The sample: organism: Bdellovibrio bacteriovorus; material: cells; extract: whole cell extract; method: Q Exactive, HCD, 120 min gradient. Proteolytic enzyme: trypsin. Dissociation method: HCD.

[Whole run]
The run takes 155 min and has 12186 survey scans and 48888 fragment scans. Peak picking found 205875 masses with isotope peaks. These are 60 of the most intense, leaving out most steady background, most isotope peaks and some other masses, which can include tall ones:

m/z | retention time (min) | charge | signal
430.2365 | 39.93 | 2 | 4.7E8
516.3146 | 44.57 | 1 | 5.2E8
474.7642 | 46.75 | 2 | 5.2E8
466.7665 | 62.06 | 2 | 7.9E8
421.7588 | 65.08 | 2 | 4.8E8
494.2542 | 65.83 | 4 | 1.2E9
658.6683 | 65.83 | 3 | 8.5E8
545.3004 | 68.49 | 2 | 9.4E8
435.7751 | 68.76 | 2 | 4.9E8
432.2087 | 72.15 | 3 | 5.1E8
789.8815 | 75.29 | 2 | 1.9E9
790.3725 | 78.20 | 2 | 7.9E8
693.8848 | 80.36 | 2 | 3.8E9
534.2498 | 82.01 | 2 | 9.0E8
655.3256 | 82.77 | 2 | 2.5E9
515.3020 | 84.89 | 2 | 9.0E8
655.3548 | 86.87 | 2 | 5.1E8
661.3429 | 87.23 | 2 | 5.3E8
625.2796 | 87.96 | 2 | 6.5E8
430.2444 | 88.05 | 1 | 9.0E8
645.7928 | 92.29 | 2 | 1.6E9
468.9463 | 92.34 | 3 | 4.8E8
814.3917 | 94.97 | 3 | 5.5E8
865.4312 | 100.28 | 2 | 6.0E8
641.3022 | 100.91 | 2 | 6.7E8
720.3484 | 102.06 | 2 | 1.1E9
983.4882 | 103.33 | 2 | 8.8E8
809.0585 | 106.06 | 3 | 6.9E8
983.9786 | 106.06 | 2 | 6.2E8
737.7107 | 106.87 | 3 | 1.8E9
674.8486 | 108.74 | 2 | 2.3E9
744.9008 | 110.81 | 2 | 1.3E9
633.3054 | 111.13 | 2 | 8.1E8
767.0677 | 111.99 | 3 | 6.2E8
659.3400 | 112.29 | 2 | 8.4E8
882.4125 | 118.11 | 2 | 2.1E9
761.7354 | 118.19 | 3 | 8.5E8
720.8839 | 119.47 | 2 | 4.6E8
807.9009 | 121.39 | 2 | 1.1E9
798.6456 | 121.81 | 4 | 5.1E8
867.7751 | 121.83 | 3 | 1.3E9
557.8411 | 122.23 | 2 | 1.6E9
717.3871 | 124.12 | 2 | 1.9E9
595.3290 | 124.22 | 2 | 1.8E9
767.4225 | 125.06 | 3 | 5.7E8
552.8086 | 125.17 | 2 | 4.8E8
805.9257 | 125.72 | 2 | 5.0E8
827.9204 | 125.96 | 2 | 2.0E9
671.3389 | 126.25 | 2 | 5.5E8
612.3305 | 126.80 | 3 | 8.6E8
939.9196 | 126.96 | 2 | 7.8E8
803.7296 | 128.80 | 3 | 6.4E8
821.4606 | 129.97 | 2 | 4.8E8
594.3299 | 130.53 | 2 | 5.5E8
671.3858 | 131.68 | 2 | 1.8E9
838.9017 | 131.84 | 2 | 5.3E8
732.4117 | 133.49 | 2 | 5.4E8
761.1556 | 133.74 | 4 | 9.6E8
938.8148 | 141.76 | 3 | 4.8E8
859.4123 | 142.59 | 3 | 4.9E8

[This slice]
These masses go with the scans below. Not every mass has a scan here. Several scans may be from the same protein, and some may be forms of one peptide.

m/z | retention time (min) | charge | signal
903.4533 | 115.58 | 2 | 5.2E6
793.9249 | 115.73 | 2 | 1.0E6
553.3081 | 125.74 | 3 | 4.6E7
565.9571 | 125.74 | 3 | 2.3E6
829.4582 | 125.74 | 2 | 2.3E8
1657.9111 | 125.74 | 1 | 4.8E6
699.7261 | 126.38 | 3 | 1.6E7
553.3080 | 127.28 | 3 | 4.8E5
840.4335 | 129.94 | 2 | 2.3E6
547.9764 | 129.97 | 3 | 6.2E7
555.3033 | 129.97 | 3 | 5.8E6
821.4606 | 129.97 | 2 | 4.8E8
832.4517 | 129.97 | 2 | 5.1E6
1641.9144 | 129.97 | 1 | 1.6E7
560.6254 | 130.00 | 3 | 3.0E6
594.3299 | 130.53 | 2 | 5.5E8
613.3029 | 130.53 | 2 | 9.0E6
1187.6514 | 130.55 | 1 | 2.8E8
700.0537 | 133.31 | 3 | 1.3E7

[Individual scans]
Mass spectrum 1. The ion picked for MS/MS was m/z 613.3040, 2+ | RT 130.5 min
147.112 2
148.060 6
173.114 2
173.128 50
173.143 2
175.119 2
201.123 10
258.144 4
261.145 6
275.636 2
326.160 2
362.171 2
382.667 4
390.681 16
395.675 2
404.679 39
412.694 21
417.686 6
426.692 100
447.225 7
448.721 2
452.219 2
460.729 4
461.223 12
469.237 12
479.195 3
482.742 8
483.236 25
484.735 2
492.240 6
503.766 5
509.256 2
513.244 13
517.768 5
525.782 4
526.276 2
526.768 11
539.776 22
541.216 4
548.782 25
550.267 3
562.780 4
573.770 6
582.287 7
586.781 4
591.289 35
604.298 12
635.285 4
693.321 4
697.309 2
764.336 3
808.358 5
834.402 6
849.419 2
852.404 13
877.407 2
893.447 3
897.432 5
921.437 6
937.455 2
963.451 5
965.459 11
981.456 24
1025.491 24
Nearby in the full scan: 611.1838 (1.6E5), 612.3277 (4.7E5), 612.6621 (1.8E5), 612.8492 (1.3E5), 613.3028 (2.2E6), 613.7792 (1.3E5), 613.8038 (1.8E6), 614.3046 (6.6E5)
Proposed sequence: TVGAGVVTEILE and a calcium ion in place of two protons (+37.947 Da), position not fixed by the fragments
Confidence in the match: 70%
Protein: Elongation factor Tu (tuf, Q6MJ00), if the peptide is right
Ions assigned: y1 +E = 148.060; y2 +L = 261.145; y4 +E[Cation:Ca]I = 541.216; y8 = 897.432; y10 +GA = 1025.491; b2 +TV = 201.123; b3 +G = 258.144; b10 = 965.459; a2 = 173.128; p-H2O^2+ = 604.298

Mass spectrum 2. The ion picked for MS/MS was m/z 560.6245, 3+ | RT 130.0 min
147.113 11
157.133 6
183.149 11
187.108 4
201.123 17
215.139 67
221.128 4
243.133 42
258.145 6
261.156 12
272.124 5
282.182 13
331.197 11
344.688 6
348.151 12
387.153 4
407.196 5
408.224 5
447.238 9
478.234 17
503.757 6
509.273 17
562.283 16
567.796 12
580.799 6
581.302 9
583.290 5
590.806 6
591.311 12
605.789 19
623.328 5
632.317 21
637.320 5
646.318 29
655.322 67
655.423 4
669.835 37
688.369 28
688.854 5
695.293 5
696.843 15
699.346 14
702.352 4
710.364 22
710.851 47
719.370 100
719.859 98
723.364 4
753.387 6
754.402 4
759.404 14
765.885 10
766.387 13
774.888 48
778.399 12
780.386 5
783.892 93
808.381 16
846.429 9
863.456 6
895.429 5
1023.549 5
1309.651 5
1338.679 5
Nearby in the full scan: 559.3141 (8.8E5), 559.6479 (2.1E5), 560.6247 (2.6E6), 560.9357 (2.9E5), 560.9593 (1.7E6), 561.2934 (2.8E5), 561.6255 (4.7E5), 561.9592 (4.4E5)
Proposed sequence: IEVSVELIAPIAMEK with a calcium ion in place of two protons (+37.947 Da) (unlocalised)
Confidence in the match: 90%
Protein: Elongation factor Tu (tuf, Q6MJ00)
Ions assigned: y1 +K = 147.113; y3 +ME = 407.196; y4 +A = 478.234; y5 +I = 591.311; y6 +P = 688.369; y6^2+ = 344.688; y7 +A = 759.404; y12^2+ = 669.835; y13^2+ +V = 719.370; y14^2+ +E = 783.892; b2 +IE = 243.133; b6 = 695.293; b7 +L = 808.381; y2-H2O = 258.145; y13-H2O^2+ = 710.364; y13-NH3^2+ = 710.851; y14-H2O^2+ = 774.888; a2 = 215.139; a7 = 780.386; int VS = 187.108; int IAP = 282.182

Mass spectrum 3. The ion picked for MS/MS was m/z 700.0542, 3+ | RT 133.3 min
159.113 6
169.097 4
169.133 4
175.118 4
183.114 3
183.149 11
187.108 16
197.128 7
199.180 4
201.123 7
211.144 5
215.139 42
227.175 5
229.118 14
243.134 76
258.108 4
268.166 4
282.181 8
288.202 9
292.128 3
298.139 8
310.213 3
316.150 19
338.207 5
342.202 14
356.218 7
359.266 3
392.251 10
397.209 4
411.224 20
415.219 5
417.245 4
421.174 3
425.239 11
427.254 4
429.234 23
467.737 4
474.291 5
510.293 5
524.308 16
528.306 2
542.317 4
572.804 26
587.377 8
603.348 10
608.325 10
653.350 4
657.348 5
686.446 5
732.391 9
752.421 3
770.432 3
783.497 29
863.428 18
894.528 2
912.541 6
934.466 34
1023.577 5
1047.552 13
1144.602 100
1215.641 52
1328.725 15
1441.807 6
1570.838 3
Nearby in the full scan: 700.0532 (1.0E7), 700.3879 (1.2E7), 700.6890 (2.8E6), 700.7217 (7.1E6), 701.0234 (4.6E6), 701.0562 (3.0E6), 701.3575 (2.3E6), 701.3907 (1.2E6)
Proposed sequence: IEVSVELIAPIAMEK[Carboxymethyl]ELR
Confidence in the match: 75%
Protein: Elongation factor Tu (tuf, Q6MJ00), if the peptide is right
Ions assigned: y1 +R = 175.118; y2 +L = 288.202; y3 +E = 417.245; y4 +K[Carboxymethyl] = 603.348; y5 +E = 732.391; y6 +M = 863.428; y7 +A = 934.466; y7^2+ = 467.737; y8 +I = 1047.552; y9 +P = 1144.602; y9^2+ = 572.804; y10 +A = 1215.641; y10^2+ = 608.325; y11 +I = 1328.725; y12 +L = 1441.807; y13 +E = 1570.838; b2 +IE = 243.134; b3 +V = 342.202; b4 +S = 429.234; b5 +V = 528.306; b6 +E = 657.348; b7 +L = 770.432; b4-H2O = 411.224; b5-H2O = 510.293; b7-H2O = 752.421; a2 = 215.139; int VS-CO = 159.113; int AP = 169.097; int PI-CO = 183.149; int VS = 187.108; int LI-CO = 199.180; int EV-CO = 201.123; int PI = 211.144; int LI = 227.175; int EV = 229.118; int IAP = 282.181; int EK[Carboxymethyl]-H2O = 298.139; int EK[Carboxymethyl] = 316.150; int ELI-H2O = 338.207; int ELI = 356.218; int EVSV = 415.219; int ELIA = 427.254

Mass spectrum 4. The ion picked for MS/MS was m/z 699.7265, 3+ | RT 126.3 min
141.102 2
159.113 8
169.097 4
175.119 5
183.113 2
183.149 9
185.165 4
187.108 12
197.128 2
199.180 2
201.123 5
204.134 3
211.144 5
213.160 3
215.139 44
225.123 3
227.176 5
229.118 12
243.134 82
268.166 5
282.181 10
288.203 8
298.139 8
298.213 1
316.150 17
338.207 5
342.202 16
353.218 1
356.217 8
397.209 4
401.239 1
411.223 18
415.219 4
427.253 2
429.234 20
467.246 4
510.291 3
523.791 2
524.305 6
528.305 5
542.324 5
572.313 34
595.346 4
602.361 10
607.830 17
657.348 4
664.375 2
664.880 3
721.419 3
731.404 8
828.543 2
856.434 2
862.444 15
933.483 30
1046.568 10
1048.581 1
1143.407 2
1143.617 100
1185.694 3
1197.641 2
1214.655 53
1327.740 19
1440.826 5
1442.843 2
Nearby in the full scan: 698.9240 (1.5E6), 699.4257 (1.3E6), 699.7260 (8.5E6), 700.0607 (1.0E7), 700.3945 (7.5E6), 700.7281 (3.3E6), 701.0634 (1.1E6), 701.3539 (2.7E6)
Proposed sequence: IEVSVELIAPIAMEK[Carbamidomethyl]ELR
Confidence in the match: 70%
Protein: Elongation factor Tu (tuf, Q6MJ00), if the peptide is right
Ions assigned: y1 +R = 175.119; y2 +L = 288.203; y4 +K[Carbamidomethyl]E = 602.361; y5 +E = 731.404; y6 +M = 862.444; y7 +A = 933.483; y7^2+ = 467.246; y8 +I = 1046.568; y8^2+ = 523.791; y9 +P = 1143.617; y9^2+ = 572.313; y10 +A = 1214.655; y10^2+ = 607.830; y11 +I = 1327.740; y11^2+ = 664.375; y12 +L = 1440.826; b2 +IE = 243.134; b3 +V = 342.202; b4 +S = 429.234; b5 +V = 528.305; b6 +E = 657.348; b2-H2O = 225.123; b4-H2O = 411.223; b5-H2O = 510.291; a2 = 215.139; a4 = 401.239; int AP-CO = 141.102; int VS-CO = 159.113; int AP = 169.097; int PI-CO = 183.149; int VS = 187.108; int LI-CO = 199.180; int EV-CO = 201.123; int PI = 211.144; int LI = 227.176; int EV = 229.118; int IAP = 282.181; int EVS-H2O = 298.139; int LIA = 298.213; int EVS = 316.150; int ELI-H2O = 338.207; int APIA = 353.218; int ELI = 356.217; int EVSV = 415.219; int ELIA = 427.253

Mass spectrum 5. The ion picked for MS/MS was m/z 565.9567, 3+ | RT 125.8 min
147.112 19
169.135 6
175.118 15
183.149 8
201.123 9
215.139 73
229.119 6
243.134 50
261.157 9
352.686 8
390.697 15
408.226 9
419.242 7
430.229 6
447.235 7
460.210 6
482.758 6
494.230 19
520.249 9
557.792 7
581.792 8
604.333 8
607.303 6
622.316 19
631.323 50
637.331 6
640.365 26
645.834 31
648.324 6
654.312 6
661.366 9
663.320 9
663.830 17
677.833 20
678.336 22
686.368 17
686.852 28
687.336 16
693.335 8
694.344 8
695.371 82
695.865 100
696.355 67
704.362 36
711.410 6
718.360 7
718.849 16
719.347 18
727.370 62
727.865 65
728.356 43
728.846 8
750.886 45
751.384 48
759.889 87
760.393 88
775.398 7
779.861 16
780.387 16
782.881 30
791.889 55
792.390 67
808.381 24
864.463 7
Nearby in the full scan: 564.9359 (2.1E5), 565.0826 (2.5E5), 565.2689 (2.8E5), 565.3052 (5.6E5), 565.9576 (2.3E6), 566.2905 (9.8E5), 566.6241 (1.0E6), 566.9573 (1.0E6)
Against scan 2, this peptide measures about 16.00 Da heavier. Recurring here: that scan's b2, b7 and y1. Shifted by that mass, divided by the ion's charge: that scan's y4 to 494.230, y5 to 607.303, y6 to 704.362, y6^2+ to 352.686, y7 to 775.398.
Proposed sequence: IEVSVELIAPIAM[Oxidation]EK and a calcium ion in place of two protons (+37.947 Da), position not fixed by the fragments
Confidence in the match: 90%
Protein: Elongation factor Tu (tuf, Q6MJ00)
Ions assigned: y1 +K = 147.112; y4 +AM[Oxidation]E = 494.230; y5 +I = 607.303; y6 +P = 704.362; y6^2+ = 352.686; y7 +A = 775.398; y12^2+ = 677.833; y13^2+ +V = 727.370; y14^2+ +E = 791.889; b2 +IE = 243.134; b7 = 808.381; y4-CH4SO = 430.229; y6-CH4SO = 640.365; y6-NH3 = 687.336; y12-CH4SO^2+ = 645.834; y13-CH4SO^2+ = 695.371; y13-H2O^2+ = 718.360; y13-NH3^2+ = 718.849; y14-CH4SO^2+ = 759.889; y14-H2O^2+ = 782.881; a2 = 215.139; y12^2+ iso1 = 678.336; y13-NH3^2+ iso1 = 719.347; y13^2+ iso1 = 727.865; y14-CH4SO^2+ iso1 = 760.393; y14^2+ iso1 = 792.390

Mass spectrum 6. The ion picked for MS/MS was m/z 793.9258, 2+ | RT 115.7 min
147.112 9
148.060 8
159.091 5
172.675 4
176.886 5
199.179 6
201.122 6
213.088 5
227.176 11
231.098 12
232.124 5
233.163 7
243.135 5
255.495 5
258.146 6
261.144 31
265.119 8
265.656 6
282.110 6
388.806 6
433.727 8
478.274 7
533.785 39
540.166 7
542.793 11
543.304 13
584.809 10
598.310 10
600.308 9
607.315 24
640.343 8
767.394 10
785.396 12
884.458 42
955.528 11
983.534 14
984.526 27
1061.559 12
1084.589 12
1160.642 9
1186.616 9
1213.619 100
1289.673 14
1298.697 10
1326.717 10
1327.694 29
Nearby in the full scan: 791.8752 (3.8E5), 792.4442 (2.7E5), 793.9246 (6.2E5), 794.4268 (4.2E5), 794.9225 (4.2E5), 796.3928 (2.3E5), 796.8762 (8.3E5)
Proposed sequence: EGGRTVGAGVVTEILE
Confidence in the match: 99%
Protein: Elongation factor Tu (tuf, Q6MJ00)
Ions assigned: y1 +E = 148.060; y2 +L = 261.144; b6 = 600.308; b9 +GAG = 785.396; b10 +V = 884.458; b11 +V = 983.534; b12 +T = 1084.589; b12^2+ = 542.793; b13 +E = 1213.619; b13^2+ = 607.315; b14 +I = 1326.717; y2-H2O = 243.135; b9-H2O = 767.394; b10-H2O^2+ = 433.727; b12-H2O^2+ = 533.785; b13-H2O^2+ = 598.310; int IL-CO = 199.179; int TV = 201.122; int TE-H2O = 213.088; int IL = 227.176; int TE = 231.098; int TVG = 258.146

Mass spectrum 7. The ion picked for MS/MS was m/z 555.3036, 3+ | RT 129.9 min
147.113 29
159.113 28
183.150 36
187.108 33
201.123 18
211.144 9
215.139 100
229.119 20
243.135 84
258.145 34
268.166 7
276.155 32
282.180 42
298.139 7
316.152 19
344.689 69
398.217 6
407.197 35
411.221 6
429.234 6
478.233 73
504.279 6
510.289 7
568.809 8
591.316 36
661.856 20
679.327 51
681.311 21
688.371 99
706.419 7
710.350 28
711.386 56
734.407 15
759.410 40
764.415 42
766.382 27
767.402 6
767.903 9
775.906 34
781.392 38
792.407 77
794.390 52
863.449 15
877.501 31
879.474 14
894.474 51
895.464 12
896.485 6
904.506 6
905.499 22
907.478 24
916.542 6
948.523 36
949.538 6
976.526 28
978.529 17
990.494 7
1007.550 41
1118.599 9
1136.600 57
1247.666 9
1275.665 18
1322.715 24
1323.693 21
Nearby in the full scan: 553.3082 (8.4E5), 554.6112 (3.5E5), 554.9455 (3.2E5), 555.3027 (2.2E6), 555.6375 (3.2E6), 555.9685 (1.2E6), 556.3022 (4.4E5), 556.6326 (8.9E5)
Relative to scan 2, the neutral mass is about 15.96 Da lighter. The peaks in common include scan 2's b2, y1, y3, y4, y5, y6, y6^2+ and y7. Moved by the same mass, divided by the ion's charge: scan 2's b6 to 679.327, b7 to 792.407, y12^2+ to 661.856, y13^2+ to 711.386, y14^2+ to 775.906.
Proposed sequence: IEVSVELIAPIAMEK, carrying a sodium ion in place of a proton (+21.982 Da) at an undetermined site
Confidence in the match: 90%
Protein: Elongation factor Tu (tuf, Q6MJ00)
Ions assigned: y1 +K = 147.113; y2 +E = 276.155; y3 +M = 407.197; y4 +A = 478.233; y5 +I = 591.316; y6 +P = 688.371; y6^2+ = 344.689; y7 +A = 759.410; y10 +E[Cation:Na]LI = 1136.600; y10^2+ = 568.809; y12 +SV = 1322.715; y12^2+ = 661.856; y13^2+ +V = 711.386; y14^2+ +E = 775.906; b2 +IE = 243.135; b4 +VS = 429.234; b6 +VE[Cation:Na] = 679.327; b7 +L = 792.407; b8 +I = 905.499; b9 +A = 976.526; y2-H2O = 258.145; y10-H2O = 1118.599; y14-NH3^2+ = 767.402; b4-H2O = 411.221; b5-H2O = 510.289; a2 = 215.139; a7 = 764.415; a8 = 877.501; int VS-CO = 159.113; int PI-CO = 183.150; int VS = 187.108; int EV-CO = 201.123; int PI = 211.144; int EV = 229.119; int IAP = 282.180; int EVS-H2O = 298.139; int EVS = 316.152; y14-NH3^2+ iso1 = 767.903

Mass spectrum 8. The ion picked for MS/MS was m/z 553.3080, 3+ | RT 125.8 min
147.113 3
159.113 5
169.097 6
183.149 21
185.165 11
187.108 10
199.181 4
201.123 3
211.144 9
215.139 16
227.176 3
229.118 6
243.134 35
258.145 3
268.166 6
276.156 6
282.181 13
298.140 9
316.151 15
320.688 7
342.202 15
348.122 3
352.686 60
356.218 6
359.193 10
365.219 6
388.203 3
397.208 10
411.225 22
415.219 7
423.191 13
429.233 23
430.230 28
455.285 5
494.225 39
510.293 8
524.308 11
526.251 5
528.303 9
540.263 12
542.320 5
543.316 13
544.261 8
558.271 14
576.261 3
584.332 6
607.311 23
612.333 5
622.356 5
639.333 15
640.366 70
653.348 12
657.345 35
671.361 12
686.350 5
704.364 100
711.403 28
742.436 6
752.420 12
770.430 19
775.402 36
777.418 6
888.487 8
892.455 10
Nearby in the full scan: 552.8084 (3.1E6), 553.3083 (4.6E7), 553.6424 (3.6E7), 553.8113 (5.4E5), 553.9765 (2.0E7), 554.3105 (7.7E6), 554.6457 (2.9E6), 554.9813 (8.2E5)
Compared with scan 5, the neutral mass is about 37.95 Da lighter. The peaks in common include scan 5's b2, y1, y4, y5, y6, y6^2+ and y7. Moved by the same mass: scan 5's b7 to 770.430.
Proposed sequence: IEVSVELIAPIAM[Oxidation]EK
Confidence in the match: 99%
Protein: Elongation factor Tu (tuf, Q6MJ00)
Ions assigned: y1 +K = 147.113; y2 +E = 276.156; y3 +M[Oxidation] = 423.191; y4 +A = 494.225; y5 +I = 607.311; y6 +P = 704.364; y6^2+ = 352.686; y7 +A = 775.402; y7^2+ = 388.203; y8 +I = 888.487; b2 +IE = 243.134; b3 +V = 342.202; b4 +S = 429.233; b5 +V = 528.303; b6 +E = 657.345; b7 +L = 770.430; y2-H2O = 258.145; y3-CH4SO = 359.193; y4-CH4SO = 430.230; y5-CH4SO = 543.316; y6-CH4SO = 640.366; y6-H2O = 686.350; y6-CH4SO^2+ = 320.688; y7-CH4SO = 711.403; b4-H2O = 411.225; b5-H2O = 510.293; b6-H2O = 639.333; b7-H2O = 752.420; a2 = 215.139; a7 = 742.436; int VS-CO = 159.113; int AP = 169.097; int PI-CO = 183.149; int VS = 187.108; int LI-CO = 199.181; int EV-CO = 201.123; int PI = 211.144; int LI = 227.176; int EV = 229.118; int IAP = 282.181; int EVS-H2O = 298.140; int EVS = 316.151; int AM[Oxidation]E = 348.122; int ELI = 356.218; int EVSV = 415.219; int VELI = 455.285

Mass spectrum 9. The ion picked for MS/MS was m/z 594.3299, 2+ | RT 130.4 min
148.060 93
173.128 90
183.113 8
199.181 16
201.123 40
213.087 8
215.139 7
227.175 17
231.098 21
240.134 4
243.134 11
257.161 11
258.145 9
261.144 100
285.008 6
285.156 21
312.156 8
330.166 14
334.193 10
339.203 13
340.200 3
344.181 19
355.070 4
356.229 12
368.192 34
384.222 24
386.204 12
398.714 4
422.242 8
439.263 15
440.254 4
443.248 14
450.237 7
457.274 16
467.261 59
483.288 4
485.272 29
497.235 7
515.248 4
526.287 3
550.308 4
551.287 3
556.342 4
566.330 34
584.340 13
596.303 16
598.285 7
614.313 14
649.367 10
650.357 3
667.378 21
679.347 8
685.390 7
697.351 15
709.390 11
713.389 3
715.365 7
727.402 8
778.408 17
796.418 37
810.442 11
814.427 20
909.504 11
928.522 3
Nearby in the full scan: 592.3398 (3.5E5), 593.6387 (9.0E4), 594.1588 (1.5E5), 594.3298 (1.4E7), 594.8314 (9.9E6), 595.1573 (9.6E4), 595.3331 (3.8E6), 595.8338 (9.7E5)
Compared with scan 6, this peptide measures about 399.19 Da lighter. The peaks in common include that scan's y1 and y2. Moved by the same mass: scan 6's b6 to 201.123 (b2 here), b9 to 386.204 (b5 here), b10 to 485.272 (b6 here), b11 to 584.340 (b7 here), b12 to 685.390 (b8 here).
Proposed sequence: TVGAGVVTEILE
Confidence in the match: 99%
Protein: Elongation factor Tu (tuf, Q6MJ00)
Ions assigned: y1 +E = 148.060; y2 +L = 261.144; b2 +TV = 201.123; b3 +G = 258.145; b5 +AG = 386.204; b6 +V = 485.272; b7 +V = 584.340; b8 +T = 685.390; b9 +E = 814.427; y2-H2O = 243.134; b2-H2O = 183.113; b3-H2O = 240.134; b5-H2O = 368.192; b6-H2O = 467.261; b7-H2O = 566.330; b8-H2O = 667.378; b9-H2O = 796.418; b10-H2O = 909.504; a2 = 173.128; a6 = 457.274; a7 = 556.342; int IL-CO = 199.181; int TE-H2O = 213.087; int IL = 227.175; int TE = 231.098; int VGAG = 285.156; int VTE-H2O = 312.156; int VTE = 330.166; int TEI = 344.181; int VTEI = 443.248

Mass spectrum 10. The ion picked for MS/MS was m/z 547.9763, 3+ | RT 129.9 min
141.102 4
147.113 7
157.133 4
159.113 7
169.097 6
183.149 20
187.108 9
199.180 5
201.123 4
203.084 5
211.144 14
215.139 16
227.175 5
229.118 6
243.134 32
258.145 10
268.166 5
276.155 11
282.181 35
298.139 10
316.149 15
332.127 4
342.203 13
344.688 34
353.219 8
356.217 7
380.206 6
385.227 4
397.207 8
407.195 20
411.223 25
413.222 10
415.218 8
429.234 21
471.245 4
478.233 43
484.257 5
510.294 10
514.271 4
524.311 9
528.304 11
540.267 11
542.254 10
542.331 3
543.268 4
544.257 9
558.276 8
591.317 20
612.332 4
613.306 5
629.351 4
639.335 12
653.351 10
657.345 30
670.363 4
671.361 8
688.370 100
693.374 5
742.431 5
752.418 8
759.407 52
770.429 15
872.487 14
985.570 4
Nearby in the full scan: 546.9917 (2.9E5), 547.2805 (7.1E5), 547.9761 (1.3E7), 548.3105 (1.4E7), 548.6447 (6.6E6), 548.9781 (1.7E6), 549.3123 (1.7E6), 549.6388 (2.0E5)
Compared with scan 8, the neutral mass is about 16.00 Da lighter. Shared peaks include that scan's b2, b3, b4, b5, b6, b7, y1 and y2. Moved by the same mass, divided by the ion's charge: scan 8's y3 to 407.195, y4 to 478.233, y5 to 591.317, y6 to 688.370, y6^2+ to 344.688.
Proposed sequence: IEVSVELIAPIAMEK
Confidence in the match: 99%
Protein: Elongation factor Tu (tuf, Q6MJ00)
Ions assigned: y1 +K = 147.113; y2 +E = 276.155; y3 +M = 407.195; y4 +A = 478.233; y5 +I = 591.317; y6 +P = 688.370; y6^2+ = 344.688; y7 +A = 759.407; y7^2+ = 380.206; y8 +I = 872.487; y9 +L = 985.570; b2 +IE = 243.134; b3 +V = 342.203; b4 +S = 429.234; b5 +V = 528.304; b6 +E = 657.345; b7 +L = 770.429; y2-H2O = 258.145; y6-H2O = 670.363; b4-H2O = 411.223; b5-H2O = 510.294; b6-H2O = 639.335; b7-H2O = 752.418; a2 = 215.139; a6 = 629.351; a7 = 742.431; int AP-CO = 141.102; int VS-CO = 159.113; int AP = 169.097; int PI-CO = 183.149; int VS = 187.108; int LI-CO = 199.180; int EV-CO = 201.123; int AM = 203.084; int PI = 211.144; int LI = 227.175; int EV = 229.118; int IAP = 282.181; int EVS-H2O = 298.139; int EVS = 316.149; int AME = 332.127; int APIA = 353.219; int ELI = 356.217; int PIAM = 413.222; int EVSV = 415.218

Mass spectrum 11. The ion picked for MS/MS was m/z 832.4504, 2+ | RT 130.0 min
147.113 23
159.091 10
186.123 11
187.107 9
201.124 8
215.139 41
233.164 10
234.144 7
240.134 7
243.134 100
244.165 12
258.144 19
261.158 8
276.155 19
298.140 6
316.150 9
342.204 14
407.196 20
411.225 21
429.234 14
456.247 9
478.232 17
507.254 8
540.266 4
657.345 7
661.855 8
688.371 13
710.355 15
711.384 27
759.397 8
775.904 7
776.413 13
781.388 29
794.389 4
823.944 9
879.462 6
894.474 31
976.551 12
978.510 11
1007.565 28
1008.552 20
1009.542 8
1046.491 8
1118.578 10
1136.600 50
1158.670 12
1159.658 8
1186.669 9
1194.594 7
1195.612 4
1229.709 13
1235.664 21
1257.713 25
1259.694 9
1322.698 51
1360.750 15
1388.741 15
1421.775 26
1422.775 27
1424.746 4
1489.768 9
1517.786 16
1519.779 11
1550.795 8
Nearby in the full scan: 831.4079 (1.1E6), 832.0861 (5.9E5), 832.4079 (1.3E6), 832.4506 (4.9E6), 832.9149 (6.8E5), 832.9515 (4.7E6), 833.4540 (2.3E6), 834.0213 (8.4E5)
The same neutral mass and time as scan 7, whose y4, y6, y7, y10, y12, y12^2+, y13^2+ and y14^2+ recur. So it is probably the same peptide, though this scan can't settle it alone.
Proposed sequence: not identified

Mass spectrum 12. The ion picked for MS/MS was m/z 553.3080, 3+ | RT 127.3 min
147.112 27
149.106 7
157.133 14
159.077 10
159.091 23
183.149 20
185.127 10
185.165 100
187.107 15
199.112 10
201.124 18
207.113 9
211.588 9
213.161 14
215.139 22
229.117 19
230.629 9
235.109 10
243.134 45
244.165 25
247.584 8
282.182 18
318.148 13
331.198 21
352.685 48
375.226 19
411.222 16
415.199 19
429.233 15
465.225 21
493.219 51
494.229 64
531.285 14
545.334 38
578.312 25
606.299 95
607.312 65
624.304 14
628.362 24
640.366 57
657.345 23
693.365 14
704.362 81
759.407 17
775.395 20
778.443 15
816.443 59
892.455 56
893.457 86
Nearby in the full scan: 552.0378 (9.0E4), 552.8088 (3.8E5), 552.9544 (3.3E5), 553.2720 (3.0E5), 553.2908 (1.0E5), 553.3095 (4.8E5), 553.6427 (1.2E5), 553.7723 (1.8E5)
Same precursor as scan 8, but 2 min later. Shared peaks include that scan's b4, b6, y1, y4, y5, y6, y6^2+ and y7.
Proposed sequence: IEVSVELIAPIAM[Oxidation]EK
Confidence in the match: 99%
Protein: Elongation factor Tu (tuf, Q6MJ00)
Ions assigned: y1 +K = 147.112; y4 +AM[Oxidation]E = 494.229; y5 +I = 607.312; y6 +P = 704.362; y6^2+ = 352.685; y7 +A = 775.395; b2 +IE = 243.134; b4 +VS = 429.233; b6 +VE = 657.345; y6-CH4SO = 640.366; b4-H2O = 411.222; a2 = 215.139; int IAP = 282.182

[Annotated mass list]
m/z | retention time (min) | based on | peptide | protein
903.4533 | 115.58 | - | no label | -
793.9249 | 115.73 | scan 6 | EGGRTVGAGVVTEILE | tuf
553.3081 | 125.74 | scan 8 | IEVSVELIAPIAM[Oxidation]EK | tuf
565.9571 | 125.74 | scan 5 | IEVSVELIAPIAM[Oxidation]EK, carrying a calcium ion in place of two protons (+37.947 Da) at an undetermined site | tuf
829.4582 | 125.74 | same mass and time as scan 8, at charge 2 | IEVSVELIAPIAM[Oxidation]EK | tuf
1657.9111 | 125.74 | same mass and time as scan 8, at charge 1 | IEVSVELIAPIAM[Oxidation]EK | tuf
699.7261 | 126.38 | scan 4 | IEVSVELIAPIAMEK[Carbamidomethyl]ELR (uncertain) | tuf, if the peptide is right
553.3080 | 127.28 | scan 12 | IEVSVELIAPIAM[Oxidation]EK | tuf
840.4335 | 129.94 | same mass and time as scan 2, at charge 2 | IEVSVELIAPIAMEK with a calcium ion in place of two protons (+37.947 Da); the site is not settled | tuf
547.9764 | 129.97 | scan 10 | IEVSVELIAPIAMEK | tuf
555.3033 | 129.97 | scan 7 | IEVSVELIAPIAMEK with a sodium ion in place of a proton (+21.982 Da) (unlocalised) | tuf
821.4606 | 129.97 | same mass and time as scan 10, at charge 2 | IEVSVELIAPIAMEK | tuf
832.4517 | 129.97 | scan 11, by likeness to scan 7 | IEVSVELIAPIAMEK + a sodium ion in place of a proton (+21.982 Da) (site open) | tuf
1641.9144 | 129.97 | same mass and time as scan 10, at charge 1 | IEVSVELIAPIAMEK | tuf
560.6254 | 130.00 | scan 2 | IEVSVELIAPIAMEK and a calcium ion in place of two protons (+37.947 Da), position not fixed by the fragments | tuf
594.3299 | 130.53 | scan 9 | TVGAGVVTEILE | tuf
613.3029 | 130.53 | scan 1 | TVGAGVVTEILE plus a calcium ion in place of two protons (+37.947 Da), site not determined (uncertain) | tuf, if the peptide is right
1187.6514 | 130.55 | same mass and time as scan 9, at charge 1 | TVGAGVVTEILE | tuf
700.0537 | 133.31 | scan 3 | IEVSVELIAPIAMEK[Carboxymethyl]ELR (uncertain) | tuf, if the peptide is right

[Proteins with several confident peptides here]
- Scans 2, 5, 6, 7, 8, 9, 10 and 12: 3 peptides of Elongation factor Tu (tuf, Q6MJ00). These scans cover residues 359-373 and 381-396 of its 396 residues. Scans 1, 3 and 4 may belong here too.